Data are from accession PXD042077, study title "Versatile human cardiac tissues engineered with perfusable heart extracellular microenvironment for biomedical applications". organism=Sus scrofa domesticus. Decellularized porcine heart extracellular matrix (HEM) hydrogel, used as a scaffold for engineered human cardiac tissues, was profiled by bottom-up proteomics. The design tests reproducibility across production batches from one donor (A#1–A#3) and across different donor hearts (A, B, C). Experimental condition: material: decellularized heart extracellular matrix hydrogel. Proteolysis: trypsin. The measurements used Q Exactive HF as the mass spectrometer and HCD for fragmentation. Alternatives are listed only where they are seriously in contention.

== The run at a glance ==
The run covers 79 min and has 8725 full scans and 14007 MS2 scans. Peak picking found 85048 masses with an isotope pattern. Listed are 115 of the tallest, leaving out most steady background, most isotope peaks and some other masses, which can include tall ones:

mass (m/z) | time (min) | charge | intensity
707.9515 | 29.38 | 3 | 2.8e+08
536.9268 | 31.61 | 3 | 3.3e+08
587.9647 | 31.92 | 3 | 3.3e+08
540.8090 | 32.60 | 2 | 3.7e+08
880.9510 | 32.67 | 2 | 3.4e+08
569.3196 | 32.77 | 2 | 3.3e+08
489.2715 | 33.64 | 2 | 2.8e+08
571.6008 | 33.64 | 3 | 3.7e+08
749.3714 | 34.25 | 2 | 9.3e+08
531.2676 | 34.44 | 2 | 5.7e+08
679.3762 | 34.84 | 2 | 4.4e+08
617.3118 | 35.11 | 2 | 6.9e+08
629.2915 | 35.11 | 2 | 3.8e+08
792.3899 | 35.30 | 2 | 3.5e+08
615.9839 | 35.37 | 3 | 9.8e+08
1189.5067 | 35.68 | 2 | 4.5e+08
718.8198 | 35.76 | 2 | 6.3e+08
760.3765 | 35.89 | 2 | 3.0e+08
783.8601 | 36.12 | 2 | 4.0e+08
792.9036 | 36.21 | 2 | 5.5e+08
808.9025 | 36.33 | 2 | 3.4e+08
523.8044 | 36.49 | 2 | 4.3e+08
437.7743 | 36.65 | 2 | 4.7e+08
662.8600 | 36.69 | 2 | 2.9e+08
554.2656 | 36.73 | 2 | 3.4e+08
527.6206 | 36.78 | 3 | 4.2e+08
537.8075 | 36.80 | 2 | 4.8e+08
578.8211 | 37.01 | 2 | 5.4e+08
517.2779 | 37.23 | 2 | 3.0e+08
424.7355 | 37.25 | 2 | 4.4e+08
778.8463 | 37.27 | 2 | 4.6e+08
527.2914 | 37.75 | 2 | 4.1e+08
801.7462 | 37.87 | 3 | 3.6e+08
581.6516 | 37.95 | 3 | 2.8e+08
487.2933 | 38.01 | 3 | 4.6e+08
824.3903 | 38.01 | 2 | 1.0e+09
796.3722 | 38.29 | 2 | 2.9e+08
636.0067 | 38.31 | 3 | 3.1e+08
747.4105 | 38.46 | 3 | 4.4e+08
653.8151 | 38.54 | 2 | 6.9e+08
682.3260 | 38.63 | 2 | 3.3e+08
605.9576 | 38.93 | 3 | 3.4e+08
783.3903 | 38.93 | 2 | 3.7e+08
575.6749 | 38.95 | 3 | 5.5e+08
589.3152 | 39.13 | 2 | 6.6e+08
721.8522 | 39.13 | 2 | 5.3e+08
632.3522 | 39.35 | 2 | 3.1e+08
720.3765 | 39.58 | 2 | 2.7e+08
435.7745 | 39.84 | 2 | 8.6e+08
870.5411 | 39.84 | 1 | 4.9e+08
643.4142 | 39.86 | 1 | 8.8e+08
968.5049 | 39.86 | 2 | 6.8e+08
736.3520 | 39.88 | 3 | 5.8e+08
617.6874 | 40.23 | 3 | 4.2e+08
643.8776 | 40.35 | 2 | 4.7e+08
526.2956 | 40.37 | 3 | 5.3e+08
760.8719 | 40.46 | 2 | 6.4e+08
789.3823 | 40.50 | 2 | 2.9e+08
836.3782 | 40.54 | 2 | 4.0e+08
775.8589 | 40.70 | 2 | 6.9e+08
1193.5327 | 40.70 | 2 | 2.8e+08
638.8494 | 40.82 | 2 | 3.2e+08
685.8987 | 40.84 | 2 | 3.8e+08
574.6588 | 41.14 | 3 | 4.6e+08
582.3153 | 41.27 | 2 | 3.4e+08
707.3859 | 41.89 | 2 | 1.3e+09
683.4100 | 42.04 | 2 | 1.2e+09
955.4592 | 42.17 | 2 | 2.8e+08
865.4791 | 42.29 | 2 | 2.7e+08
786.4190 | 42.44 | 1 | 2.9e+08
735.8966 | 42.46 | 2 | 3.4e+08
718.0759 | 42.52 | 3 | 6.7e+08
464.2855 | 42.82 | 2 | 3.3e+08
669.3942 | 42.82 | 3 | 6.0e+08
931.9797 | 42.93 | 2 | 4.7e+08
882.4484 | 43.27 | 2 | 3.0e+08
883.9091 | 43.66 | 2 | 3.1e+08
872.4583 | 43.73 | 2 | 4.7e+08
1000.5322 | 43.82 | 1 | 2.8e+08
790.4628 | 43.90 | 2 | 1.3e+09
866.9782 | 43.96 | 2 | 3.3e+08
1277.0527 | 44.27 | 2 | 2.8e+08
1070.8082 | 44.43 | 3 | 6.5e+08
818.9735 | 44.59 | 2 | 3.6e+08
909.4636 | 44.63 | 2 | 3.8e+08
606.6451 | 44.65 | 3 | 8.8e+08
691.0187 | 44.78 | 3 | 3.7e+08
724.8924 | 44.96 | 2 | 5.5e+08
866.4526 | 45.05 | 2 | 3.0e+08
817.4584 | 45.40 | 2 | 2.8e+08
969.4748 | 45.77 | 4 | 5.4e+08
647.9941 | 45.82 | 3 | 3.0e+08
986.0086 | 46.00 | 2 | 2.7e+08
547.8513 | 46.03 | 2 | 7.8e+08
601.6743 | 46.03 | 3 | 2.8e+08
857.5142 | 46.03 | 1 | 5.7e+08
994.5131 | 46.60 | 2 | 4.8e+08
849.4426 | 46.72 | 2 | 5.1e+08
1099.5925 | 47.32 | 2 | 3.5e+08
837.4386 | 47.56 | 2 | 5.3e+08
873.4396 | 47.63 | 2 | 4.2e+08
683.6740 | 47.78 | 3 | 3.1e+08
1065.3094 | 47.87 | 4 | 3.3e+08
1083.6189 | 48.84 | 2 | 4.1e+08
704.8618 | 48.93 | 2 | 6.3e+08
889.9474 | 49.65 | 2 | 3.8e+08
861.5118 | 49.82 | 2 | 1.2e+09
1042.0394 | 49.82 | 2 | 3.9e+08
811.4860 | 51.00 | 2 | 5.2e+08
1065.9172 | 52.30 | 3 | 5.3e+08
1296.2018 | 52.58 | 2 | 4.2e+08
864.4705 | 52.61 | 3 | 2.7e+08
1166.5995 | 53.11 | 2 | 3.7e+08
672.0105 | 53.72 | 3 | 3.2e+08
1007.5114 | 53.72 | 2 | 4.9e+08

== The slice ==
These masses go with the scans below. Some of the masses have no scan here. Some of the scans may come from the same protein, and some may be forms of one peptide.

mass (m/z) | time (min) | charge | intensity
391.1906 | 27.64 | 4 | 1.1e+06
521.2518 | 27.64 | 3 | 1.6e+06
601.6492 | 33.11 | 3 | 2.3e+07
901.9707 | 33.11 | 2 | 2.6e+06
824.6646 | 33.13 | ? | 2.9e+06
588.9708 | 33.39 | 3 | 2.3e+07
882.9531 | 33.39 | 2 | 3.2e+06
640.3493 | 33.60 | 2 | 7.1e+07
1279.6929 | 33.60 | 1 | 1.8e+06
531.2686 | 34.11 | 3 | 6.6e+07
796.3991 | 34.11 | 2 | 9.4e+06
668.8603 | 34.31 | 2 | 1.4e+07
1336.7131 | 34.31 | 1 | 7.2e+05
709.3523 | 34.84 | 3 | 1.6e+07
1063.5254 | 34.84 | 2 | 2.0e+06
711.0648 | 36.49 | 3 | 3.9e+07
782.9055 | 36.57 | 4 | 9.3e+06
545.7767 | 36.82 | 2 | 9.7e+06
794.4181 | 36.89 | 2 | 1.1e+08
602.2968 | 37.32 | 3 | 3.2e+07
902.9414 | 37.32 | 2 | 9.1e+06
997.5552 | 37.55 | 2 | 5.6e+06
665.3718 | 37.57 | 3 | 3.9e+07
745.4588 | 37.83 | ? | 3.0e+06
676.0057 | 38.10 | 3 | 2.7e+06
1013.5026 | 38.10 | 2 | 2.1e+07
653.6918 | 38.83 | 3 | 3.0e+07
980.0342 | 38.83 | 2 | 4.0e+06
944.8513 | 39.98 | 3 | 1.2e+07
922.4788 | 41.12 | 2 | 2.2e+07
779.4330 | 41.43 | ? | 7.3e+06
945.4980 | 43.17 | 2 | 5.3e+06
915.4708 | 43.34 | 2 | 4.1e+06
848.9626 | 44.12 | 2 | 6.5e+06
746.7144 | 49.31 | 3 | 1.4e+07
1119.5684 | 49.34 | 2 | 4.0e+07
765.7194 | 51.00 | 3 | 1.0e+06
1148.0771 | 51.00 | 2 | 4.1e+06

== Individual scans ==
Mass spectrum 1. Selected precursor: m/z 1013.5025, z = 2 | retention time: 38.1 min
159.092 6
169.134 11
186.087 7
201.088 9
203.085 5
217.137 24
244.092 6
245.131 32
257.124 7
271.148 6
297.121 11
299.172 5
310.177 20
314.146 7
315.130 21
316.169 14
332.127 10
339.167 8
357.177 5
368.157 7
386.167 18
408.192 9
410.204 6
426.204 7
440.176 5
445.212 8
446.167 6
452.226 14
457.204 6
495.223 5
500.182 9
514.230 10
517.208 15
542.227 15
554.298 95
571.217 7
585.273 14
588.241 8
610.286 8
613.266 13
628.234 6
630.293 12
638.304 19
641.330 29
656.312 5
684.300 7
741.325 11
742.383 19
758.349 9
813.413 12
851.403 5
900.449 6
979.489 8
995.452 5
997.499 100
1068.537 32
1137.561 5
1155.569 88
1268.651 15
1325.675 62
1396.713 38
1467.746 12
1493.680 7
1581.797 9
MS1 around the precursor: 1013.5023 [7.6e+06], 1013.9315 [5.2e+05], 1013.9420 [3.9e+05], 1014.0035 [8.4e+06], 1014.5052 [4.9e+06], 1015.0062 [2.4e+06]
Best hit: IMAENAAGISAPSATSPFYK
Est. probability: 0.99
Peaks accounted for: 997.499 (y9) | 554.298 (y4) | 1155.569 (y11) | 1325.675 (y13) | 1396.713 (y14) | 245.131 (b2) | 1068.537 (y10) | 641.330 (y5) | 217.137 (a2) | 315.130 (int AEN) | 310.177 (y2) | 742.383 (y6) | 386.167 (int AENA) | 542.227 (b5-NH3) | 1268.651 (y12) | 316.169 (b3) | 613.266 (b6-NH3) | 813.413 (y7) | 1467.746 (y15) | 630.293 (b6) | 741.325 (b8-NH3) | 297.121 (int AEN-H2O) | 332.127 (int MAE) | 408.192 (int PFY) | 201.088 (int AE) | 758.349 (b8) | 1581.797 (y16) | 979.489 (y9-H2O) | 445.212 (b4) | 257.124 (int NAA) | 314.146 (int NAAG) | 684.300 (b7-NH3) | 186.087 (int NA) | 244.092 (int EN) | 900.449 (y8) | 203.085 (int MA) | 495.223 (int SPFY) | 1137.561 (y11-H2O) | 357.177 (int PSAT)

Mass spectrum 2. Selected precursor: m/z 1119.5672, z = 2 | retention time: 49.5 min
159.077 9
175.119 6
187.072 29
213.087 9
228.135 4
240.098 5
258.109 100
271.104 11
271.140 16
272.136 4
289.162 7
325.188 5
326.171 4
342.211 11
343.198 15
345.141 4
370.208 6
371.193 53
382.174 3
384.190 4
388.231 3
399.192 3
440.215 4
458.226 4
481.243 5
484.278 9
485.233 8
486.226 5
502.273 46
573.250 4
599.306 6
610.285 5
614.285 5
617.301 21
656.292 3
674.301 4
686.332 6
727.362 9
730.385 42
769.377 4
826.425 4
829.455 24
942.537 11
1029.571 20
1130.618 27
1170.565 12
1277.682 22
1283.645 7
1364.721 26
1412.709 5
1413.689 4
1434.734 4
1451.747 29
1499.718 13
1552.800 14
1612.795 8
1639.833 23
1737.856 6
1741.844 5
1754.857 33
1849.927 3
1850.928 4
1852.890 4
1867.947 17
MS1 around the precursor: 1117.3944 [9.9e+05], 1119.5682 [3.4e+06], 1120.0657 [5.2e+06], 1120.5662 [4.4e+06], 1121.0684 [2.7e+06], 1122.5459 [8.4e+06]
Best hit: DAAIIDSTSSFTSLVLDNVNR
Est. probability: 0.99
Peaks accounted for: 258.109 (b3) | 371.193 (b4) | 502.273 (y4) | 730.385 (y6) | 1754.857 (y16) | 1451.747 (y13) | 187.072 (b2) | 1130.618 (y10) | 1364.721 (y12) | 829.455 (y7) | 1639.833 (y15) | 1277.682 (y11) | 617.301 (y5) | 1029.571 (y9) | 1867.947 (y17) | 343.198 (a4) | 1552.800 (y14) | 942.537 (y8) | 484.278 (b5) | 159.077 (a2) | 289.162 (y2) | 175.119 (y1) | 686.332 (b7) | 599.306 (b6) | 240.098 (b3-H2O) | 1850.928 (y17-H2O isotope) | 272.136 (y2-NH3) | 1434.734 (y13-NH3) | 769.377 (b8-H2O) | 388.231 (y3) | 1849.927 (y17-H2O)

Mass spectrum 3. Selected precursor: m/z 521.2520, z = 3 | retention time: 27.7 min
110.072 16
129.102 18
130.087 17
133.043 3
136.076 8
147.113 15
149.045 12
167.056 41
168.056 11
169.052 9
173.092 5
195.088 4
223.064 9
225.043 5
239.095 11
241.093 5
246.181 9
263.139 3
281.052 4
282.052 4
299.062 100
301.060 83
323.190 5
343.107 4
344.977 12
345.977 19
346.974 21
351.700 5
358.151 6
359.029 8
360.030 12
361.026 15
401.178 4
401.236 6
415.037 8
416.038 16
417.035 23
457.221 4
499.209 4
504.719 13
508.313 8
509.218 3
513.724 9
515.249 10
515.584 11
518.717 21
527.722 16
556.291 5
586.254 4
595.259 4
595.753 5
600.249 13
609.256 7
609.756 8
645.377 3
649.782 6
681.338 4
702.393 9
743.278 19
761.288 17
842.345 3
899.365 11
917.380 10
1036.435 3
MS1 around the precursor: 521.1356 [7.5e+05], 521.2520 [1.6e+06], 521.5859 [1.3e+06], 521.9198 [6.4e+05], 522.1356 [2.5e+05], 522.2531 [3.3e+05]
Best hit: EAC(+57.02)REDVGHYVVK
Est. probability: 0.99
Peaks accounted for: 518.717 (b9-H2O++) | 743.278 (b6-H2O) | 129.102 (y1-H2O) | 761.288 (b6) | 130.087 (y1-NH3) | 527.722 (b9++) | 110.072 (immonium H) | 147.113 (y1) | 600.249 (b10-H2O++) | 899.365 (b8-H2O) | 515.584 (p-H2O+++ isotope) | 515.249 (p-H2O+++) | 917.380 (b8) | 702.393 (y6) | 246.181 (y2) | 136.076 (immonium Y) | 508.313 (y4) | 609.756 (b10++ isotope) | 609.256 (b10++) | 401.236 (y7++) | 358.151 (int GHY) | 649.782 (b11-H2O++) | 173.092 (a2) | 323.190 (y5++) | 351.700 (y6++) | 457.221 (int VGHY) | 681.338 (y11++) | 343.107 (b3-H2O) | 401.178 (int RED) | 499.209 (b4-H2O) | 1036.435 (b9-H2O) | 645.377 (y5) | 842.345 (b7-H2O) | 133.043 (immonium C(cam))

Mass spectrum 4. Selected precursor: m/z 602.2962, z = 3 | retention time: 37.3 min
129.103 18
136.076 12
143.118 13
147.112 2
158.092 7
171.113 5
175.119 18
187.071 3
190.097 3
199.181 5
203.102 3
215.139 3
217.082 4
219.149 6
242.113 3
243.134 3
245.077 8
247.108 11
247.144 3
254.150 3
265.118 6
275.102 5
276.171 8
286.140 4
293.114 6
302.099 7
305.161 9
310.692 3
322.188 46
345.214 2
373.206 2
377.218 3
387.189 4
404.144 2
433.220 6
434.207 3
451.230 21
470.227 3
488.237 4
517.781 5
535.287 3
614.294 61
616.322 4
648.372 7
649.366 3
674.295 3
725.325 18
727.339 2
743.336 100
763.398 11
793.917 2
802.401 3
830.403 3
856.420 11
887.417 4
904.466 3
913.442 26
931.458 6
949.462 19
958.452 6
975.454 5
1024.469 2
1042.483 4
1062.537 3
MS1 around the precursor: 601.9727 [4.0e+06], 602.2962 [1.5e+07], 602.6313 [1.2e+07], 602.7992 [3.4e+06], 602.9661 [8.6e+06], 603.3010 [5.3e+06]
Best hit: FKTTGLDEGIEYEFR
Est. probability: 0.98
Peaks accounted for: 743.336 (y5) | 614.294 (y4) | 322.188 (y2) | 913.442 (y7) | 451.230 (y3) | 949.462 (b9) | 725.325 (y5-H2O) | 175.119 (y1) | 143.118 (int GL-CO) | 136.076 (immonium Y) | 856.420 (y6) | 763.398 (b7) | 305.161 (y2-NH3) | 276.171 (b2) | 245.077 (int DE) | 302.099 (int DEG) | 648.372 (b6) | 158.092 (y1-NH3) | 931.458 (b9-H2O) | 265.118 (int EY-CO) | 433.220 (y3-H2O) | 293.114 (int EY) | 171.113 (int GL) | 275.102 (int EY-H2O) | 387.189 (int TGLD) | 1042.483 (y8) | 217.082 (int DE-CO) | 286.140 (int GLD) | 215.139 (int IE-CO) | 187.071 (int EG) | 243.134 (int IE) | 1062.537 (b10) | 203.102 (int TT) | 434.207 (y3-NH3) | 377.218 (b3) | 535.287 (b5) | 1024.469 (y8-H2O) | 373.206 (int TTGL)

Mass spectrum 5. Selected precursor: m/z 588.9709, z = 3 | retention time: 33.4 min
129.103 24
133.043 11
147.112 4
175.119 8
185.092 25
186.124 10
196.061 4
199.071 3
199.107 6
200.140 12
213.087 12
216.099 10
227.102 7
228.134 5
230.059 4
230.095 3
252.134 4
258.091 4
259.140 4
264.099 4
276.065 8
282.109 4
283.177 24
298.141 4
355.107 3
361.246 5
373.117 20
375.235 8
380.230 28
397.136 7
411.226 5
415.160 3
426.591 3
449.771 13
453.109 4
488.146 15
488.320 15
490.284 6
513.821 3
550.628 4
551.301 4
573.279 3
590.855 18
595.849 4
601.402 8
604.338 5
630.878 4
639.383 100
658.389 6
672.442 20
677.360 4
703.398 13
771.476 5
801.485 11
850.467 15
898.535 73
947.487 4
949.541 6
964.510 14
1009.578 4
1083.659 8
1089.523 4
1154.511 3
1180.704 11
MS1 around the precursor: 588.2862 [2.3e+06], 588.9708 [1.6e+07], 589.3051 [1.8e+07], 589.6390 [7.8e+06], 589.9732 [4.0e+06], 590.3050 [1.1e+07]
Best hit: DPC(+57.02)DPPGKPEAIIVTR
Est. probability: 0.99
Peaks accounted for: 639.383 (y12++) | 898.535 (y8) | 380.230 (int PPGK) | 185.092 (a2) | 283.177 (int PGK) | 672.442 (y6) | 373.117 (b3) | 590.855 (y11++) | 488.146 (b4) | 488.320 (y4) | 449.771 (y8++) | 213.087 (b2) | 801.485 (y7) | 1180.704 (y11) | 133.043 (immonium C(cam)) | 186.124 (int GK) | 175.119 (y1) | 601.402 (y5) | 1083.659 (y10) | 375.235 (y3) | 276.065 (int C(+57.02)D) | 227.102 (int PE) | 199.107 (int PE-CO) | 411.226 (int PEAI) | 258.091 (int PC(+57.02)) | 298.141 (int PEA) | 550.628 (y15+++) | 252.134 (int PPG) | 259.140 (y2-NH3) | 355.107 (b3-H2O) | 513.821 (y9++) | 230.095 (int PC(+57.02)-CO)

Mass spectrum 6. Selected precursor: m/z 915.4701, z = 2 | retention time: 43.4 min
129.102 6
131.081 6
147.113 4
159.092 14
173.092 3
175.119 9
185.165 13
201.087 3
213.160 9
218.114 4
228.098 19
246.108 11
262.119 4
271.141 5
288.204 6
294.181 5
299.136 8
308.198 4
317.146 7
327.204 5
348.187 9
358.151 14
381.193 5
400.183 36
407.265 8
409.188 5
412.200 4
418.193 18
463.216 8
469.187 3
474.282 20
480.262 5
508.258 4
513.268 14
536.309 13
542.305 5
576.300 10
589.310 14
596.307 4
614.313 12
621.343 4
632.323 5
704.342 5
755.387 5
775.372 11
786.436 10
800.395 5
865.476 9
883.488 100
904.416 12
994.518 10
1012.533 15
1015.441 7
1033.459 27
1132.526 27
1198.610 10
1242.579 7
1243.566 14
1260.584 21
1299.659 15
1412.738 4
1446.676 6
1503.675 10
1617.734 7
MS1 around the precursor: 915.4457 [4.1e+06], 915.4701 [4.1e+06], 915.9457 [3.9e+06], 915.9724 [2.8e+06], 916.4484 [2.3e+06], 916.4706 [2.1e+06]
Best hit: (+57.02)-TSATLTWEPPLLDGGSK
Est. probability: 0.75
Also possible: another sequence or form - 0.25
Peaks accounted for: 883.488 (y9) | 400.183 (b4-H2O) | 228.098 (b2-H2O) | 418.193 (b4) | 1299.659 (y12) | 1012.533 (y10) | 159.092 (immonium W) | 513.268 (b5-H2O) | 536.309 (int PPLLD) | 614.313 (b6-H2O) | 246.108 (b2) | 576.300 (y6) | 1198.610 (y11) | 786.436 (y8) | 994.518 (y10-H2O) | 348.187 (y4) | 865.476 (y9-H2O) | 463.216 (y5) | 299.136 (b3-H2O) | 317.146 (b3) | 129.102 (y1-H2O) | 131.081 (a1) | 632.323 (b6) | 800.395 (b7-H2O) | 218.114 (a2) | 147.113 (y1) | 308.198 (int PPL) | 1412.738 (y13) | 173.092 (int AT)

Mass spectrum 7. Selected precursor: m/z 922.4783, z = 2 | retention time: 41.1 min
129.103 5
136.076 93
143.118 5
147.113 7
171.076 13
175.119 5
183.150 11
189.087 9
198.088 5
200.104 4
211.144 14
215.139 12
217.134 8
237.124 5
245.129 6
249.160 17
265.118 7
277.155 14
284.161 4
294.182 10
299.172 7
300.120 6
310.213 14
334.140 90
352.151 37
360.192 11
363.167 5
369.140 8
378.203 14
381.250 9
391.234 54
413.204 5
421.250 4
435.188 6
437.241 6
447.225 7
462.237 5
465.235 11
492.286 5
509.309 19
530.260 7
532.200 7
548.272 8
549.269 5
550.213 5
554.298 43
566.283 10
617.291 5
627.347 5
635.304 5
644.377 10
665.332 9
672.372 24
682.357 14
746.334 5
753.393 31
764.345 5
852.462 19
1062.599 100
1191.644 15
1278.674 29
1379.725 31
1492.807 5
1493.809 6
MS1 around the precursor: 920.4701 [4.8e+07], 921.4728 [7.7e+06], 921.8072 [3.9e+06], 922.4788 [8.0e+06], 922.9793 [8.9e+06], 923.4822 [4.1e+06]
Best hit: STYLTSEPIVAQYPFK
Est. probability: 0.99
Peaks accounted for: 1062.599 (y9) | 136.076 (immonium Y) | 334.140 (b3-H2O) | 391.234 (y3) | 554.298 (y4) | 352.151 (b3) | 753.393 (y6) | 1379.725 (y12) | 1278.674 (y11) | 672.372 (int PIVAQY) | 852.462 (y7) | 509.309 (int PIVAQ) | 1191.644 (y10) | 378.203 (int TYL) | 277.155 (y2-NH3) | 211.144 (int PI) | 682.357 (y5) | 310.213 (int PIV) | 171.076 (b2-H2O) | 215.139 (int LT) | 183.150 (int PI-CO) | 465.235 (b4) | 360.192 (int TYL-H2O) | 294.182 (y2) | 566.283 (b5) | 189.087 (b2) | 381.250 (int PIVA) | 665.332 (y5-NH3) | 217.134 (int PF-CO) | 548.272 (b5-H2O) | 299.172 (int VAQ) | 265.118 (int TY) | 147.113 (y1) | 447.225 (b4-H2O) | 245.129 (int PF) | 437.241 (a4) | 1493.809 (y13 isotope) | 1492.807 (y13) | 764.345 (b7-H2O) | 462.237 (int VAQY) | 237.124 (int TY-CO) | 129.103 (y1-H2O) | 363.167 (int AQY) | 635.304 (b6-H2O) | 200.104 (int AQ)

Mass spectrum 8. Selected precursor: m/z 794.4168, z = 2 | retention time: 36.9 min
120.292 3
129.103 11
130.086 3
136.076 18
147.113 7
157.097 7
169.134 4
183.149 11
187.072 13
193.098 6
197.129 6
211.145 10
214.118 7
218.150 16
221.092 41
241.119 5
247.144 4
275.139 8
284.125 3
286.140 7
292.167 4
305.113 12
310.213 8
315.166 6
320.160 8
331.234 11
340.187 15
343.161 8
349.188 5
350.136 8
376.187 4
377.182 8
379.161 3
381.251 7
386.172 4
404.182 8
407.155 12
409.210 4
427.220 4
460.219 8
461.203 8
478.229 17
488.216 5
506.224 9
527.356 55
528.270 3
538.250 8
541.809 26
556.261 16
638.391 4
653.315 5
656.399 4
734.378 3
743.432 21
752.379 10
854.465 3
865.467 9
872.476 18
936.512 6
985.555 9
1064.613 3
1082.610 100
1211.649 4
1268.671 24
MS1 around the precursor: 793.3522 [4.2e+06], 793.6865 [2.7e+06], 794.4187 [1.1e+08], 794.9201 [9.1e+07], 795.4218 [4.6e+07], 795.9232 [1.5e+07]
Best hit: YGVGEPLESEPVIAK
Est. probability: 0.99
Peaks accounted for: 1082.610 (y10) | 527.356 (y5) | 221.092 (b2) | 541.809 (y10++) | 1268.671 (y12) | 743.432 (y7) | 872.476 (y8) | 136.076 (immonium Y) | 478.229 (a5) | 556.261 (int PLESE) | 218.150 (y2) | 340.187 (int EPL) | 187.072 (int GE) | 183.149 (int PL-CO) | 129.103 (y1-H2O) | 331.234 (y3) | 211.145 (int PL) | 506.224 (b5) | 985.555 (y9) | 343.161 (int GVGE) | 320.160 (b3) | 377.182 (b4) | 310.213 (int PVI) | 286.140 (int VGE) | 157.097 (int GV) | 214.118 (int GVG) | 381.251 (int PVIA) | 147.113 (y1) | 197.129 (int PV) | 193.098 (a2) | 653.315 (int PLESEP) | 349.188 (a4) | 488.216 (b5-H2O) | 1211.649 (y11) | 292.167 (a3) | 427.220 (int PLES) | 169.134 (int PV-CO) | 638.391 (y6-H2O) | 656.399 (y6) | 130.086 (y1-NH3) | 854.465 (y8-H2O) | 284.125 (int GEP)

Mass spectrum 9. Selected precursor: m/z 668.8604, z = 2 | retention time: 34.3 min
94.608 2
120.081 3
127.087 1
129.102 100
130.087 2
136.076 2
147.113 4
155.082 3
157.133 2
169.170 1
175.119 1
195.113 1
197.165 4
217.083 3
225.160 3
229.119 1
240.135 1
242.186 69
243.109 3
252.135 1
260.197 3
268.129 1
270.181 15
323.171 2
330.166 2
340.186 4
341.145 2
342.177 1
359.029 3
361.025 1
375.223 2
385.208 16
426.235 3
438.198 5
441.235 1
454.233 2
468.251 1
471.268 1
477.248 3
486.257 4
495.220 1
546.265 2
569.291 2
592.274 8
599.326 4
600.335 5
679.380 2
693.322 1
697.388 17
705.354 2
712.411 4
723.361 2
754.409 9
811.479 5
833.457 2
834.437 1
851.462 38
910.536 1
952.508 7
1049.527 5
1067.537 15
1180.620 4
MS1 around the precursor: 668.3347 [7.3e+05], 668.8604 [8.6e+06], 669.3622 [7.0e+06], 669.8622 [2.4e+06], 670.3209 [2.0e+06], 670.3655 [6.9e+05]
Best hit: (+57.02)-VLDTPGPPQDLK
Est. probability: 0.85
Also possible: another sequence or form - 0.15
Peaks accounted for: 129.102 (a1) | 242.186 (a2) | 851.462 (y8) | 697.388 (y6) | 385.208 (b3) | 1067.537 (y10) | 270.181 (b2) | 754.409 (y7) | 592.274 (int PGPPQD) | 952.508 (y9) | 600.335 (y5) | 438.198 (int PPQD) | 1049.527 (y10-H2O) | 486.257 (b4) | 147.113 (y1) | 1180.620 (y11) | 477.248 (int PGPPQ) | 155.082 (int PG) | 217.083 (int DT) | 260.197 (y2) | 426.235 (y8++) | 679.380 (y6-H2O) | 833.457 (y8-H2O) | 130.087 (y1-NH3) | 330.166 (int LDT) | 375.223 (y3) | 323.171 (int PPQ) | 341.145 (int PQD) | 454.233 (int PQDL) | 834.437 (b8) | 127.087 (int PG-CO) | 229.119 (int LD) | 195.113 (int PP) | 252.135 (int PGP)

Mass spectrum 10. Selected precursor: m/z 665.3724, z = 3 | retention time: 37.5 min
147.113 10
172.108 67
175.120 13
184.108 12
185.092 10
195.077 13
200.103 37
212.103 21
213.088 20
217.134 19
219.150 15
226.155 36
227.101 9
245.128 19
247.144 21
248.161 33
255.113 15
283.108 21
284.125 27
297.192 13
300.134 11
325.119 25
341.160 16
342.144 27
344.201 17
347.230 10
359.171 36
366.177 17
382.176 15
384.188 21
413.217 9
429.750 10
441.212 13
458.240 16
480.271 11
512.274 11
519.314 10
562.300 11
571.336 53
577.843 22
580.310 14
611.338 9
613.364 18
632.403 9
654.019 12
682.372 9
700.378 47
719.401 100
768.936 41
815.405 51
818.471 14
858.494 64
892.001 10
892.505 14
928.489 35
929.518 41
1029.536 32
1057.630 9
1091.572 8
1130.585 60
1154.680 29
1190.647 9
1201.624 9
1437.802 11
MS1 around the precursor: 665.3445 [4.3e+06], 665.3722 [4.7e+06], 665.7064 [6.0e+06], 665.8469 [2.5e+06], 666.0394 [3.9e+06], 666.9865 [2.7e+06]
Best hit: NPFVVPDAPKAPEITAVTK
Est. probability: 0.99
Peaks accounted for: 719.401 (y14++) | 858.494 (y8) | 768.936 (y15++) | 359.171 (b3) | 226.155 (int PK) | 248.161 (y2) | 1154.680 (y11) | 284.125 (int PDA) | 342.144 (b3-NH3) | 577.843 (y11++) | 247.144 (int FV) | 212.103 (b2) | 213.088 (int PD) | 245.128 (int PF) | 217.134 (int PF-CO) | 613.364 (y12++) | 341.160 (b3-H2O) | 458.240 (b4) | 219.150 (int FV-CO) | 892.505 (y17++ isotope) | 818.471 (y16++) | 580.310 (int PDAPKA) | 195.077 (b2-NH3) | 441.212 (b4-NH3) | 297.192 (int APK) | 184.108 (a2) | 512.274 (int PEITA) | 1437.802 (y14) | 429.750 (y8++) | 519.314 (y5) | 892.001 (y17++) | 185.092 (int PD-CO) | 147.113 (y1) | 347.230 (y3) | 227.101 (int PE) | 632.403 (y6) | 1057.630 (y10) | 611.338 (int PEITAV)

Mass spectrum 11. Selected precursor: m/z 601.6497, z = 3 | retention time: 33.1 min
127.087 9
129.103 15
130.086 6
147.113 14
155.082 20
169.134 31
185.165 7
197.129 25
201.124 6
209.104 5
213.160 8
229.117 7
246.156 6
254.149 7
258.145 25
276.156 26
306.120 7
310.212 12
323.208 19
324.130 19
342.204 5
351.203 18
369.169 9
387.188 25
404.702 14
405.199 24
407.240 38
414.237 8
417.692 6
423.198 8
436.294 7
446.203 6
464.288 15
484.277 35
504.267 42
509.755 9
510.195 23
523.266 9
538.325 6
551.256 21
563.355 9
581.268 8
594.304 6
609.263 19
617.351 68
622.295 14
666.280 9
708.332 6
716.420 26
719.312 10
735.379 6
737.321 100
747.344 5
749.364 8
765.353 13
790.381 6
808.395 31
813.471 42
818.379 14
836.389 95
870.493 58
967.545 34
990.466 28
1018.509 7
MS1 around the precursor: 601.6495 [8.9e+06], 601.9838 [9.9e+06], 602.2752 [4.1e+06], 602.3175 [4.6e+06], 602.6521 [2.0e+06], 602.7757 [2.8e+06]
Best hit: AGVGEHADVPGPVIVEEK
Est. probability: 0.99
Peaks accounted for: 737.321 (b8) | 836.389 (b9) | 617.351 (y5) | 870.493 (y8) | 504.267 (y4) | 813.471 (y7) | 407.240 (y7++) | 484.277 (y9++) | 967.545 (y9) | 808.395 (a9) | 169.134 (int VP-CO) | 990.466 (b11) | 716.420 (y6) | 276.156 (y2) | 387.188 (y3-H2O) | 197.129 (int VP) | 258.145 (y2-H2O) | 405.199 (y3) | 551.256 (b6) | 155.082 (int PG) | 324.130 (int GEH) | 351.203 (int VPGP) | 129.103 (y1-H2O) | 464.288 (int PGPVI) | 622.295 (b7) | 818.379 (b9-H2O) | 147.113 (y1) | 310.212 (int PVI) | 719.312 (b8-H2O) | 127.087 (int PG-CO) | 523.266 (a6) | 563.355 (int PGPVIV) | 423.198 (int VGEH) | 213.160 (int VI) | 229.117 (int VE) | 306.120 (int GEH-H2O) | 254.149 (int VPG) | 185.165 (int VI-CO) | 594.304 (a7) | 538.325 (int PVIVE) | 201.124 (int VE-CO) | 130.086 (y1-NH3) | 209.104 (int HA) | 342.204 (int IVE)

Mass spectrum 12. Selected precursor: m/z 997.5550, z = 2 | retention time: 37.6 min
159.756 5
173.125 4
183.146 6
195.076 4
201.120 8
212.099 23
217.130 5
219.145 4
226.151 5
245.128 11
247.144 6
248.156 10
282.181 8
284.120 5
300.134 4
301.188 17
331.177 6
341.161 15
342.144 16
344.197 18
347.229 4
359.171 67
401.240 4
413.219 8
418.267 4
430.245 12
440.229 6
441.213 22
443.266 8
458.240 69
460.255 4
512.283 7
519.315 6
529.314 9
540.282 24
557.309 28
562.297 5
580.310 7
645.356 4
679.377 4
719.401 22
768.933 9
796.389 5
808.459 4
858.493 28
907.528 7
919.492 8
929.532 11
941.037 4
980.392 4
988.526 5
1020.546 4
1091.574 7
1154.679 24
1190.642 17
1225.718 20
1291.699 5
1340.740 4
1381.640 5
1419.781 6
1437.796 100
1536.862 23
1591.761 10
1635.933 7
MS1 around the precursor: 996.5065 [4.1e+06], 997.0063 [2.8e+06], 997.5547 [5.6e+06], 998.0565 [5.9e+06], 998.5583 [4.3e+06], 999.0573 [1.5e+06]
The same neutral mass as scan 10, at another charge and at about the same time. Shared peaks include scan 10's b4, y3, y5, y8, y11, y14, y14++ and y15++.
Best hit: NPFVVPDAPKAPEITAVTK
Est. probability: 0.99
Peaks accounted for: 1437.796 (y14) | 458.240 (b4) | 359.171 (b3) | 557.309 (b5) | 858.493 (y8) | 540.282 (b5-NH3) | 1154.679 (y11) | 1536.862 (y15) | 441.213 (b4-NH3) | 719.401 (y14++) | 1225.718 (y12) | 344.197 (int PFV) | 342.144 (b3-NH3) | 341.161 (b3-H2O) | 430.245 (a4) | 245.128 (int PF) | 929.532 (y9) | 768.933 (y15++) | 529.314 (y10++) | 443.266 (int PFVV) | 580.310 (int PDAPKA) | 1635.933 (y16) | 331.177 (a3) | 247.144 (int FV) | 1419.781 (y14-H2O) | 519.315 (y5) | 440.229 (b4-H2O) | 347.229 (y3) | 401.240 (y4-NH3) | 418.267 (y4) | 195.076 (b2-NH3) | 1340.740 (y13)

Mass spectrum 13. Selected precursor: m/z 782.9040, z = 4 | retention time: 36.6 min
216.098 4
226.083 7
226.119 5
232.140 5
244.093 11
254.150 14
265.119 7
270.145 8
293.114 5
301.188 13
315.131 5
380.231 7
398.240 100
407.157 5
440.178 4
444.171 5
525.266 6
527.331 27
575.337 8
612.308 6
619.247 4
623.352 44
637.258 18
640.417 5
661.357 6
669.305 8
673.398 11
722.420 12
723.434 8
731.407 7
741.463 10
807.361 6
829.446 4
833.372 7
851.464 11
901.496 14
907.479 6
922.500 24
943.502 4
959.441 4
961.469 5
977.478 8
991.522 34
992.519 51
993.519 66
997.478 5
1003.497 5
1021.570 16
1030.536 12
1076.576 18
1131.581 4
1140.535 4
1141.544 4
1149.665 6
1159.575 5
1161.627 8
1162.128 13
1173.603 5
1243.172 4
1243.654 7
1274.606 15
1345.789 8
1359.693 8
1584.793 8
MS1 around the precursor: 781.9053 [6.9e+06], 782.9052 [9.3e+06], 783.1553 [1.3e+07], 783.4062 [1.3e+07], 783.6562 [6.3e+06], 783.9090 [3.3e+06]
Best hit: VTAENEYGIGLPAHTDDPVKVAEVPQPPGK
Est. probability: 0.90
Peaks accounted for: 398.240 (y4) | 623.352 (y6) | 991.522 (y19++) | 922.500 (y9) | 637.258 (int PAHTDD) | 1076.576 (y21++) | 1021.570 (y10) | 254.150 (b3-H2O) | 1162.128 (y23++ isotope) | 301.188 (y3) | 722.420 (y7) | 851.464 (y8) | 673.398 (y13++) | 244.093 (int EN) | 1161.627 (y23++) | 1345.789 (y13) | 575.337 (y11++) | 380.231 (y4-H2O) | 226.083 (int EN-H2O) | 807.361 (b7) | 661.357 (y19+++) | 907.479 (y17++) | 1149.665 (y11) | 226.119 (int PQ) | 315.131 (int AEN) | 407.157 (int NEY) | 444.171 (int AENE) | 216.098 (int EN-CO) | 959.441 (b9-H2O)
Further peaks fit a co-eluting peptide: YEDEEC(+57.02)TLPVVGR [z=2] - 232.140 (y2) | 293.114 (b2) | 527.331 (y5) | 640.417 (y6) | 741.463 (y7) | 901.496 (y8) | 1030.536 (y9) | 1159.575 (y10) | 1274.606 (y11)

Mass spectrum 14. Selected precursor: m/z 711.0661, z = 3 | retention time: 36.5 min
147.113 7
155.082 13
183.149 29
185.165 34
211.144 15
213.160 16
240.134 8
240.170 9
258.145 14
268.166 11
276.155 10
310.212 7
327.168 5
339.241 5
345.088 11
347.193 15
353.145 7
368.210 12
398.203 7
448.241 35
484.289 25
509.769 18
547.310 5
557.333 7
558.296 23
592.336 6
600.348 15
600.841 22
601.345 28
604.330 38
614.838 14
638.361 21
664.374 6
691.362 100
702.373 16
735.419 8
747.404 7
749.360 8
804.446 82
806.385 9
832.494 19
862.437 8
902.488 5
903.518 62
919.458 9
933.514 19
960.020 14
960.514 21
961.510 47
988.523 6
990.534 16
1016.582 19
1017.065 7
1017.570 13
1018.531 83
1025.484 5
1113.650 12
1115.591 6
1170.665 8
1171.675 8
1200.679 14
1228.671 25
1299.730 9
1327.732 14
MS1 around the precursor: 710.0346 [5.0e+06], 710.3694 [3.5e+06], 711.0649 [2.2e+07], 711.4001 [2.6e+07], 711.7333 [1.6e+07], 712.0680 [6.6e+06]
Best hit: VLDRPGPPEGPIVISGVTAEK
Est. probability: 0.99
Peaks accounted for: 691.362 (y7) | 1018.531 (b10) | 804.446 (y8) | 903.518 (y9) | 961.510 (b9) | 604.330 (y6) | 448.241 (y4) | 185.165 (a2) | 183.149 (int PI-CO) | 484.289 (b4) | 1228.671 (b12) | 558.296 (b11++) | 638.361 (b6) | 960.514 (y19++ isotope) | 933.514 (a9) | 509.769 (b10++) | 213.160 (b2) | 990.534 (a10) | 347.193 (y3) | 211.144 (int PI) | 1200.679 (a12) | 960.020 (y19++) | 614.838 (b12++) | 1327.732 (b13) | 258.145 (y2-H2O) | 155.082 (int PG) | 368.210 (b7++) | 1113.650 (y11) | 268.166 (int GPI) | 276.155 (y2) | 1299.730 (y13) | 735.419 (b7) | 1171.675 (y12 isotope) | 1170.665 (y12) | 310.212 (int PIV) | 147.113 (y1) | 557.333 (y11++) | 1115.591 (b11) | 664.374 (b13++) | 547.310 (y5)

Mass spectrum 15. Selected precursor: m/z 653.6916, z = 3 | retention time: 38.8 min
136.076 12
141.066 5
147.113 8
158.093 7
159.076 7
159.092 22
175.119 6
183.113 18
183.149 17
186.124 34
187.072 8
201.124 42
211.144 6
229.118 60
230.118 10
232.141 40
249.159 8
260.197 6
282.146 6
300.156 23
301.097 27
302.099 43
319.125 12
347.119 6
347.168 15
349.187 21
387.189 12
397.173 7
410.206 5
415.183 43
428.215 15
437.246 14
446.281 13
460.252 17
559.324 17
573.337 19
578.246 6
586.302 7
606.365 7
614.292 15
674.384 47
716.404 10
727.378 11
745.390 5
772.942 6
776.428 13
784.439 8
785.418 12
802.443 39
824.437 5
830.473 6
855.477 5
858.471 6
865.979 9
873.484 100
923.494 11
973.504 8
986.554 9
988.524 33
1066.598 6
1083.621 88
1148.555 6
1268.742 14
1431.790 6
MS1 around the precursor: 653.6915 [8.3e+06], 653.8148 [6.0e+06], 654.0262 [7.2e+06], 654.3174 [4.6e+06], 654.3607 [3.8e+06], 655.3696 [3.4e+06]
Best hit: IDADIYGKPIPTTQWIK
Est. probability: 0.99
Peaks accounted for: 873.484 (y7) | 1083.621 (y9) | 229.118 (b2) | 415.183 (b4) | 302.099 (int DAD) | 201.124 (a2) | 186.124 (int GK) | 300.156 (b3) | 159.092 (immonium W) | 349.187 (int YGK) | 183.149 (int PI-CO) | 428.215 (int PTTQ) | 614.292 (int PTTQW) | 437.246 (y7++) | 1268.742 (y11) | 446.281 (y3) | 776.428 (y6) | 387.189 (a4) | 136.076 (immonium Y) | 923.494 (y16++) | 727.378 (int PTTQWI) | 716.404 (y12++) | 865.979 (y15++) | 973.504 (b9) | 187.072 (int DA) | 147.113 (y1) | 397.173 (b4-H2O) | 606.365 (y10++) | 260.197 (y2) | 1431.790 (y12) | 282.146 (b3-H2O) | 211.144 (int PI) | 772.942 (y13++) | 1066.598 (y9-NH3) | 855.477 (y7-H2O)
Further peaks fit a co-eluting peptide: GTC(+57.02)WQTIIDGR [z=2] - 159.076 (b2) | 175.119 (y1) | 232.141 (y2) | 347.168 (y3) | 460.252 (y4) | 573.337 (y5) | 674.384 (y6) | 802.443 (y7) | 988.524 (y8) | 1148.555 (y9)

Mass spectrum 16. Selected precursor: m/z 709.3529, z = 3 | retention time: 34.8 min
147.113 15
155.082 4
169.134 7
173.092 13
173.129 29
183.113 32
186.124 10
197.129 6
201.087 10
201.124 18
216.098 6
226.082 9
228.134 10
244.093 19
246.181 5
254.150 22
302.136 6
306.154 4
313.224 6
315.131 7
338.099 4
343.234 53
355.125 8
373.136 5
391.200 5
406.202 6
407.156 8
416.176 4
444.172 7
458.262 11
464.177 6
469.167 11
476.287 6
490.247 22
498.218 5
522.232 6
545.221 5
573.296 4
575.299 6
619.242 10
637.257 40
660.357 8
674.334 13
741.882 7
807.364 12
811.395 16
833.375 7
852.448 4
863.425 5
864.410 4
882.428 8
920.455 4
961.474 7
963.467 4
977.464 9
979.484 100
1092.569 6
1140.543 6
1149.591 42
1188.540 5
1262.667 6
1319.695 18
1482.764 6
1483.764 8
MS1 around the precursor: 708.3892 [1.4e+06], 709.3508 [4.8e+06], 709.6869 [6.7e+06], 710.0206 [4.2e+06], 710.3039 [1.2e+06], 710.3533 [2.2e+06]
Relative to scan 13, this peptide measures about 1002.55 Da lighter. Moved by the same mass, divided by the ion's charge: that scan's y11 to 147.113 (y1 here), y13 to 343.234 (y3 here), y17++ to 406.202 (y7++ here), y19++ to 490.247 (y9++ here), y21++ to 575.299 (y11++ here).
Best hit: VTAENEYGIGLPAHTDDPVK
Est. probability: 0.99
Peaks accounted for: 979.484 (y9) | 343.234 (y3) | 1149.591 (y11) | 637.257 (int PAHTDD) | 183.113 (b2-H2O) | 173.129 (a2) | 490.247 (y9++) | 254.150 (b3-H2O) | 244.093 (int EN) | 201.124 (b2) | 1319.695 (y13) | 811.395 (y7) | 147.113 (y1) | 674.334 (y6) | 173.092 (int TA) | 458.262 (y4) | 469.167 (int HTDD) | 201.087 (int AE) | 228.134 (int GIG) | 977.464 (b9) | 226.082 (int EN-H2O) | 660.357 (y13++) | 1483.764 (y14 isotope) | 407.156 (int NEY) | 355.125 (int ENE-H2O) | 882.428 (y8) | 741.882 (y14++) | 169.134 (int PV-CO) | 961.474 (y9-H2O) | 444.172 (int AENE) | 315.131 (int AEN) | 197.129 (int PV) | 216.098 (int EN-CO) | 575.299 (y11++) | 522.232 (int PAHTD) | 1482.764 (y14) | 1092.569 (y10) | 302.136 (int TAE) | 406.202 (y7++) | 464.177 (int NEYG) | 1262.667 (y12) | 391.200 (int YGIG) | 863.425 (y16++) | 498.218 (b5-NH3) | 373.136 (int ENE) | 246.181 (y2) | 416.176 (int TAEN) | 306.154 (int PAH) | 155.082 (int TA-H2O) | 963.467 (y18++)

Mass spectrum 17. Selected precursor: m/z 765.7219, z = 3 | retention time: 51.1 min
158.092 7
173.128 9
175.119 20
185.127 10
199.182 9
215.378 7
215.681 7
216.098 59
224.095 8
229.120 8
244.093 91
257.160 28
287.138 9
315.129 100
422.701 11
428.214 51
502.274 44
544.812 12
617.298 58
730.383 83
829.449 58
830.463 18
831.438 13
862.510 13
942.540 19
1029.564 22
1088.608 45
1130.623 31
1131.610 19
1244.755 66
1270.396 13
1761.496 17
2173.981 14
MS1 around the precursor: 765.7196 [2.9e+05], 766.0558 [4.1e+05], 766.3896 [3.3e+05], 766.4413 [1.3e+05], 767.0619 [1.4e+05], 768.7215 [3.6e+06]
Compared with scan 2, the neutral mass is about 57.02 Da heavier. Recurring here: scan 2's y1, y4, y5, y6, y7, y8, y9 and y10. Moved by the same mass: that scan's b2 to 244.093, b3 to 315.129, b4 to 428.214.
Best hit: (+57.02)-DAAIIDSTSSFTSLVLDNVNR
Est. probability: 0.70
Also possible: another sequence or form - 0.30
Peaks accounted for: 315.129 (b3) | 244.093 (b2) | 730.383 (y6) | 216.098 (a2) | 617.298 (y5) | 829.449 (y7) | 428.214 (b4) | 502.274 (y4) | 1130.623 (y10) | 1029.564 (y9) | 175.119 (y1) | 942.540 (y8) | 185.127 (int AI) | 287.138 (a3) | 229.120 (int ID) | 158.092 (y1-NH3)

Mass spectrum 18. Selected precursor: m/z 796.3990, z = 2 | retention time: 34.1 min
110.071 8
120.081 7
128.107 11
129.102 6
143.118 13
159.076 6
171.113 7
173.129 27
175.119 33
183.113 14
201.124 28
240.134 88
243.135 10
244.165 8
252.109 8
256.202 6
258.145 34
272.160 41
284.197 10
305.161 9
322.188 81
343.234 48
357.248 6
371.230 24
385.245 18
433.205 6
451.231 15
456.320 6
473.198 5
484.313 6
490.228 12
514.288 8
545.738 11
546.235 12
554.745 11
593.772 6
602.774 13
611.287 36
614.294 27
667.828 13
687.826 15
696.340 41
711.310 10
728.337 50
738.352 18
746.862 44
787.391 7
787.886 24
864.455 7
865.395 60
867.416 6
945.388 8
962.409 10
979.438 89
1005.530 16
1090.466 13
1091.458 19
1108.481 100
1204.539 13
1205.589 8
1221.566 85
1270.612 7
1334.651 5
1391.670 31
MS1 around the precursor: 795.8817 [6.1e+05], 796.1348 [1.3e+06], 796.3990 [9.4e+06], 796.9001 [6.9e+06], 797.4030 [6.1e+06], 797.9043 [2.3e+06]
Best hit: VTGLLENHNYEFR
Est. probability: 0.99
Peaks accounted for: 1108.481 (y8) | 979.438 (y7) | 240.134 (b3-H2O) | 1221.566 (y9) | 322.188 (y2) | 865.395 (y6) | 728.337 (y5) | 343.234 (a4) | 746.862 (y12++) | 272.160 (int TGL) | 696.340 (y11++) | 611.287 (y9++) | 258.145 (b3) | 175.119 (y1) | 1391.670 (y11) | 201.124 (b2) | 614.294 (y4) | 173.129 (a2) | 787.886 (p-NH3++) | 371.230 (b4) | 1091.458 (y8-NH3) | 385.245 (int TGLL) | 738.352 (y12-NH3++) | 451.231 (y3) | 687.826 (y11-NH3++) | 183.113 (b2-H2O) | 1090.466 (y8-H2O) | 1204.539 (y9-NH3) | 143.118 (int GL-CO) | 667.828 (y10++) | 602.774 (y9-NH3++) | 546.235 (y8-NH3++) | 490.228 (y7++) | 554.745 (y8++) | 545.738 (y8-H2O++) | 711.310 (y5-NH3) | 962.409 (y7-NH3) | 284.197 (int GLL) | 243.135 (int LE) | 305.161 (y2-NH3) | 252.109 (int NH) | 110.071 (immonium H) | 787.391 (p-H2O++) | 864.455 (b8) | 1270.612 (b11) | 120.081 (immonium F) | 171.113 (int GL) | 159.076 (int TG) | 456.320 (a5) | 433.205 (y6++) | 484.313 (b5) | 1334.651 (y10)

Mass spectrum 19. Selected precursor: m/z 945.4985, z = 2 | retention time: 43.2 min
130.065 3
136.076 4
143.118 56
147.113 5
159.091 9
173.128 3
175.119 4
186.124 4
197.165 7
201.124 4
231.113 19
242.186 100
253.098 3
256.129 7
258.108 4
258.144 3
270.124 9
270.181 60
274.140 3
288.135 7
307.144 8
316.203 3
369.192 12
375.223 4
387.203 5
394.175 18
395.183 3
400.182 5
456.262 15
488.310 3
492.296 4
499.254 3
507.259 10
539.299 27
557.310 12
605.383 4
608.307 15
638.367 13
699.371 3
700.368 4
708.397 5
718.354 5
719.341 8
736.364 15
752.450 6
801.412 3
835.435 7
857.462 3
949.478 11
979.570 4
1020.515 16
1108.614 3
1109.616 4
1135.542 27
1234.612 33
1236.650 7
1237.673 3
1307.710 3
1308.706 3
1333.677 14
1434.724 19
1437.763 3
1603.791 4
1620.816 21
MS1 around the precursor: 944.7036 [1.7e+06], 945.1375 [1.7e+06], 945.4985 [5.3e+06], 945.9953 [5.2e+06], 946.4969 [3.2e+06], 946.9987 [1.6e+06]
Best hit: (+57.02)-LVWTVVDANVQTLSC(+57.02)K
Est. probability: 0.70
Also possible: another sequence or form - 0.30
Peaks accounted for: 242.186 (a2) | 270.181 (b2) | 143.118 (a1) | 1234.612 (y11) | 539.299 (b4-H2O) | 1135.542 (y10) | 1620.816 (y14) | 1434.724 (y13) | 394.175 (y3) | 1020.515 (y9) | 608.307 (y5) | 736.364 (y6) | 456.262 (b3) | 1333.677 (y12) | 638.367 (b5-H2O) | 557.310 (b4) | 369.192 (int VWT-H2O) | 949.478 (y8) | 507.259 (y4) | 159.091 (immonium W) | 270.124 (int WT-H2O) | 719.341 (y6-NH3) | 307.144 (y2) | 835.435 (y7) | 288.135 (int WT) | 147.113 (y1) | 400.182 (int VDAN) | 718.354 (y6-H2O) | 387.203 (int VWT) | 201.124 (int TV) | 1603.791 (y14-NH3) | 173.128 (int TV-CO)

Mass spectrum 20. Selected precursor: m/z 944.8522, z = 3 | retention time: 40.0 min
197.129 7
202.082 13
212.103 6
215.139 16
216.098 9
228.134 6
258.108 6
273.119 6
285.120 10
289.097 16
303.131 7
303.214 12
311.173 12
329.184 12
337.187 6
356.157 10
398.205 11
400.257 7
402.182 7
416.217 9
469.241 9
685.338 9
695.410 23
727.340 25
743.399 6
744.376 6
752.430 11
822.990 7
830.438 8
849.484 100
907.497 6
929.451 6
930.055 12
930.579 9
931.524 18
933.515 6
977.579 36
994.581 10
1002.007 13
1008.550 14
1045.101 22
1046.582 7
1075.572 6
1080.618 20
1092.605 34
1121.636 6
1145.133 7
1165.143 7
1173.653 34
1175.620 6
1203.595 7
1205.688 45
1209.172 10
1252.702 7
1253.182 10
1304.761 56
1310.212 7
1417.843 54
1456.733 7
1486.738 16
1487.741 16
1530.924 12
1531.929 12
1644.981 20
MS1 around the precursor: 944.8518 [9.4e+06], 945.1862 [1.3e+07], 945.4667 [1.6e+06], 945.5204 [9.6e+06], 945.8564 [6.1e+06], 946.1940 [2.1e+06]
Best hit: LTNSAGEATETLNIIVLDKPGPPTGPVK
Est. probability: 0.99
Peaks accounted for: 849.484 (y9) | 1304.761 (y13) | 1417.843 (y14) | 1205.688 (y12) | 977.579 (y10) | 1092.605 (y11) | 1173.653 (y23++) | 695.410 (y7) | 1045.101 (y20++) | 1080.618 (y21++) | 1644.981 (y16) | 215.139 (b2) | 202.082 (int NS) | 1531.929 (y15 isotope) | 329.184 (b3) | 1530.924 (y15) | 930.055 (y18++) | 311.173 (b3-H2O) | 752.430 (y8) | 398.205 (b4-H2O) | 1209.172 (y24++) | 994.581 (y19++) | 285.120 (int TNS-H2O) | 416.217 (b4) | 469.241 (b5-H2O) | 216.098 (int TN) | 197.129 (b2-H2O) | 822.990 (y16++) | 1145.133 (y22++) | 1165.143 (y23-NH3++) | 400.257 (y4) | 303.131 (int TNS) | 228.134 (int LN) | 258.108 (int AGE) | 273.119 (int NSA) | 1075.572 (y11-NH3)

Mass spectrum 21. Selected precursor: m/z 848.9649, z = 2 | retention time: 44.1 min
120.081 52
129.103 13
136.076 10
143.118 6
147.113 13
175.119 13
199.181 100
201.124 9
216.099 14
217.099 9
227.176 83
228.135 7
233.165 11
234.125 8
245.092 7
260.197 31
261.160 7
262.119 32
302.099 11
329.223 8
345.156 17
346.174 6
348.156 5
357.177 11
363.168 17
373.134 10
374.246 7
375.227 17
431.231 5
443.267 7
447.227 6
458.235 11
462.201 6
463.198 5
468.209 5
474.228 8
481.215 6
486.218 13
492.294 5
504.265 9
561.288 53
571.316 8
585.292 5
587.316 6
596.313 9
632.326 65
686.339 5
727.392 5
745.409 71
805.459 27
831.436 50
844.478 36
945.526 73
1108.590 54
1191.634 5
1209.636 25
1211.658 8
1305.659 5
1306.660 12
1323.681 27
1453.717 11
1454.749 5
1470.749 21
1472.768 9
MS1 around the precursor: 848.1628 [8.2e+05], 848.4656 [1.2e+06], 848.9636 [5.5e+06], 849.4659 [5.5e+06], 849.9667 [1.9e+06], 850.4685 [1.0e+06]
Best hit: LLFNTYTVLAGEDLK
Est. probability: 0.99
Peaks accounted for: 199.181 (a2) | 227.176 (b2) | 945.526 (y9) | 745.409 (y7) | 632.326 (y6) | 1108.590 (y10) | 561.288 (y5) | 120.081 (immonium F) | 844.478 (y8) | 262.119 (int FN) | 260.197 (y2) | 1323.681 (y12) | 1209.636 (y11) | 1470.749 (y13) | 345.156 (int FNT-H2O) | 363.168 (int FNT) | 375.227 (y3) | 216.099 (int NT) | 129.103 (y1-H2O) | 147.113 (y1) | 1306.660 (y12-NH3) | 233.165 (int LF-CO) | 302.099 (int GED) | 1453.717 (y13-NH3) | 373.134 (int AGED) | 136.076 (immonium Y) | 504.265 (y4) | 596.313 (y11-H2O++) | 201.124 (int TV) | 234.125 (int FN-CO) | 374.246 (b3) | 261.160 (int LF) | 727.392 (y7-H2O) | 1191.634 (y11-H2O)

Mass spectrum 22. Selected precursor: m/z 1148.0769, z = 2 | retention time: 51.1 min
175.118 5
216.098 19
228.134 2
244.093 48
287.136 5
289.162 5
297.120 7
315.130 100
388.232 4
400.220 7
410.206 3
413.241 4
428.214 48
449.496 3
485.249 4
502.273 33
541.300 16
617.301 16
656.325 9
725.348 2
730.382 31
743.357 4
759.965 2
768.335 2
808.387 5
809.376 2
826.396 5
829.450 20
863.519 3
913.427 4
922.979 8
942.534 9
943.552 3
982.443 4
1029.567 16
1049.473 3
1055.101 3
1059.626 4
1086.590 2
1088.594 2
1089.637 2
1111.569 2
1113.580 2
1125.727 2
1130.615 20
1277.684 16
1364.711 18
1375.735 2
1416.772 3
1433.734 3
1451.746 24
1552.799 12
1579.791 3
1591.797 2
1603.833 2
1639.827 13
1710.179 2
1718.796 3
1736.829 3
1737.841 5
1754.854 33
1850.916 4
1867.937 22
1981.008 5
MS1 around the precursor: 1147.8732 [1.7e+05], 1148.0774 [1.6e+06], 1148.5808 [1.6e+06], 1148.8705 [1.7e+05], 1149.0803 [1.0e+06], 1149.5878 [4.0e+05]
Against scan 2, this peptide measures about 57.02 Da heavier. The peaks in common include scan 2's y10, y11, y12, y13, y14, y15, y16 and y17. Shifted by that mass: that scan's b2 to 244.093, b3 to 315.130, b4 to 428.214, b5 to 541.300, b6 to 656.325.
Best hit: (+57.02)-DAAIIDSTSSFTSLVLDNVNR
Est. probability: 0.70
Also possible: another sequence or form - 0.30
Peaks accounted for: 315.130 (b3) | 428.214 (b4) | 244.093 (b2) | 502.273 (y4) | 1754.854 (y16) | 730.382 (y6) | 1451.746 (y13) | 1867.937 (y17) | 829.450 (y7) | 1130.615 (y10) | 216.098 (a2) | 1364.711 (y12) | 1029.567 (y9) | 1277.684 (y11) | 541.300 (b5) | 617.301 (y5) | 1639.827 (y15) | 1552.799 (y14) | 942.534 (y8) | 656.325 (b6) | 400.220 (a4) | 297.120 (b3-H2O) | 826.396 (b8-H2O) | 287.136 (a3) | 1737.841 (y16-NH3) | 1981.008 (y18) | 289.162 (y2) | 175.118 (y1) | 743.357 (b7) | 485.249 (y4-NH3) | 413.241 (int AIID) | 388.232 (y3) | 913.427 (b9-H2O) | 1850.916 (y17-NH3) | 410.206 (b4-H2O) | 1736.829 (y16-H2O) | 1433.734 (y13-H2O) | 1113.580 (y10-NH3) | 725.348 (b7-H2O)

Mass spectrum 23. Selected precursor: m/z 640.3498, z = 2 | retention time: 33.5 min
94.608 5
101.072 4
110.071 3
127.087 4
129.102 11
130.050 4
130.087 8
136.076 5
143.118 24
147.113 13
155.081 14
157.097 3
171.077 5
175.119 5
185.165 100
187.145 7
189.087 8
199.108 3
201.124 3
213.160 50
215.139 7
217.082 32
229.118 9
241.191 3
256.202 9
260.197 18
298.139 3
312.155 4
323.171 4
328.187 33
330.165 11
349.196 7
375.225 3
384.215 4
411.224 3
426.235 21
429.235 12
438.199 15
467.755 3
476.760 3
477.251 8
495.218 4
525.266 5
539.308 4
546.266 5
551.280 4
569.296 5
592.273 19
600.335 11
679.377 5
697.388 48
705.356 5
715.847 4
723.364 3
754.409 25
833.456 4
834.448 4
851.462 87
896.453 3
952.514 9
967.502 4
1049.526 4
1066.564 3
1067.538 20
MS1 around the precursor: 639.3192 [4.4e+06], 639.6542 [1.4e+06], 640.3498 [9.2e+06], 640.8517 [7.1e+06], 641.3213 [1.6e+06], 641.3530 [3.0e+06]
Relative to scan 9, this peptide measures about 57.02 Da lighter. Recurring here: that scan's y3, y5, y6, y7, y8, y8++, y9 and y10. Shifted by that mass: scan 9's b2 to 213.160, b3 to 328.187, b4 to 429.235.
Best hit: VLDTPGPPQDLK
Est. probability: 0.99
Peaks accounted for: 185.165 (a2) | 851.462 (y8) | 213.160 (b2) | 697.388 (y6) | 328.187 (b3) | 217.082 (int DT) | 754.409 (y7) | 426.235 (y8++) | 1067.538 (y10) | 592.273 (int PGPPQD) | 260.197 (y2) | 438.199 (int PPQD) | 155.081 (int PG) | 147.113 (y1) | 429.235 (b4) | 330.165 (int LDT) | 600.335 (y5) | 129.102 (y1-H2O) | 952.514 (y9) | 229.118 (int LD) | 189.087 (int DT-CO) | 130.087 (y1-NH3) | 349.196 (y6++) | 525.266 (y10-H2O++) | 679.377 (y6-H2O) | 1049.526 (y10-H2O) | 101.072 (immonium Q) | 833.456 (y8-H2O) | 323.171 (int PPQ) | 127.087 (int PG-CO) | 312.155 (int LDT-H2O) | 551.280 (int PPQDL) | 375.225 (y3) | 201.124 (int LD-CO) | 476.760 (y9++) | 411.224 (b4-H2O) | 199.108 (int TP) | 467.755 (y9-H2O++)

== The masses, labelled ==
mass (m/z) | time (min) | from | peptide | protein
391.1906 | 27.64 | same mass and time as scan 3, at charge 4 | EAC(+57.02)REDVGHYVVK | Titin (A0A8D0P1X1)
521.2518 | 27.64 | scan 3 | EAC(+57.02)REDVGHYVVK | Titin (A0A8D0P1X1)
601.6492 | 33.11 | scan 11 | AGVGEHADVPGPVIVEEK | Titin (A0A8D0P1X1)
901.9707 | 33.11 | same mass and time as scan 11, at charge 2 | AGVGEHADVPGPVIVEEK | Titin (A0A8D0P1X1)
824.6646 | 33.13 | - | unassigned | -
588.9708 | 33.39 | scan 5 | DPC(+57.02)DPPGKPEAIIVTR | Titin (A0A8D0P1X1)
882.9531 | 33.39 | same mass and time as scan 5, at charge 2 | DPC(+57.02)DPPGKPEAIIVTR | Titin (A0A8D0P1X1)
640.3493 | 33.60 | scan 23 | VLDTPGPPQDLK | Titin (A0A8D0P1X1)
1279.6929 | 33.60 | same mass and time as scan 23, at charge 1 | VLDTPGPPQDLK | Titin (A0A8D0P1X1)
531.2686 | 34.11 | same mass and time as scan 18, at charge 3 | VTGLLENHNYEFR | Titin (A0A8D0P1X1)
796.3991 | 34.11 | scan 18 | VTGLLENHNYEFR | Titin (A0A8D0P1X1)
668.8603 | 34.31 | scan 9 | (+57.02)-VLDTPGPPQDLK | Titin (A0A8D0P1X1)
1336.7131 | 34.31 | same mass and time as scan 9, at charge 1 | (+57.02)-VLDTPGPPQDLK | Titin (A0A8D0P1X1)
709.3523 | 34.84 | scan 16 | VTAENEYGIGLPAHTDDPVK | Titin (A0A8D0P1X1)
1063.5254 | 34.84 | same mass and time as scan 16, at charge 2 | VTAENEYGIGLPAHTDDPVK | Titin (A0A8D0P1X1)
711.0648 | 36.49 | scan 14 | VLDRPGPPEGPIVISGVTAEK | Titin (A0A8D0P1X1)
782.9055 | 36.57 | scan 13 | VTAENEYGIGLPAHTDDPVKVAEVPQPPGK | Titin (A0A8D0P1X1)
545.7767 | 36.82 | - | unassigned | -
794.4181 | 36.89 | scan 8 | YGVGEPLESEPVIAK | Titin (A0A8D0P1X1)
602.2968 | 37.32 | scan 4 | FKTTGLDEGIEYEFR | Titin (A0A8D0P1X1)
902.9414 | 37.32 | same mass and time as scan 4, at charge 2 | FKTTGLDEGIEYEFR | Titin (A0A8D0P1X1)
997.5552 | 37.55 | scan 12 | NPFVVPDAPKAPEITAVTK | Titin (A0A8D0P1X1)
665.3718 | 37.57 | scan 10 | NPFVVPDAPKAPEITAVTK | Titin (A0A8D0P1X1)
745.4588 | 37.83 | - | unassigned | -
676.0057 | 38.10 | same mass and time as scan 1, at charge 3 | IMAENAAGISAPSATSPFYK | Titin (A0A8D0P1X1)
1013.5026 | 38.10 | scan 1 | IMAENAAGISAPSATSPFYK | Titin (A0A8D0P1X1)
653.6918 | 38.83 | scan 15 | IDADIYGKPIPTTQWIK | Titin (A0A8D0P1X1)
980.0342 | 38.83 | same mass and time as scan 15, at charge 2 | IDADIYGKPIPTTQWIK | Titin (A0A8D0P1X1)
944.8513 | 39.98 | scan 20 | LTNSAGEATETLNIIVLDKPGPPTGPVK | Titin (A0A8D0P1X1)
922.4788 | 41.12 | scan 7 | STYLTSEPIVAQYPFK | Titin (A0A8D0P1X1)
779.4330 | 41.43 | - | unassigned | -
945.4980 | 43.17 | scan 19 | (+57.02)-LVWTVVDANVQTLSC(+57.02)K (uncertain) | Titin (A0A8D0P1X1), if the peptide is right
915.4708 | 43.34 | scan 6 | (+57.02)-TSATLTWEPPLLDGGSK (uncertain) | Titin (A0A8D0P1X1), if the peptide is right
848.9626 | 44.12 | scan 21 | LLFNTYTVLAGEDLK | Titin (A0A8D0P1X1)
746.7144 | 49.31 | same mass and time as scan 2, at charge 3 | DAAIIDSTSSFTSLVLDNVNR | Titin (A0A8D0P1X1)
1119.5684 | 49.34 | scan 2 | DAAIIDSTSSFTSLVLDNVNR | Titin (A0A8D0P1X1)
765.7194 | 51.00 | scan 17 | (+57.02)-DAAIIDSTSSFTSLVLDNVNR (uncertain) | Titin (A0A8D0P1X1), if the peptide is right
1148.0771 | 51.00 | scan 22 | (+57.02)-DAAIIDSTSSFTSLVLDNVNR (uncertain) | Titin (A0A8D0P1X1), if the peptide is right

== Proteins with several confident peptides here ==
- Scans 1, 2, 3, 4, 5, 7, 8, 9, 10, 11, 12, 13, 14, 15, 16, 18, 20, 21 and 23: 17 peptides of Titin (A0A8D0P1X1). These scans cover residues 15337-15356, 15556-15567, 15760-15774, 15817-15857, 15932-15947, 16008-16022, 16045-16060, 16171-16187, 16241-16261, 16325-16358, 16406-16418, 16527-16544, 16593-16613 and 16715-16744 of its 27034 residues. Scans 6, 17, 19 and 22 may belong here too.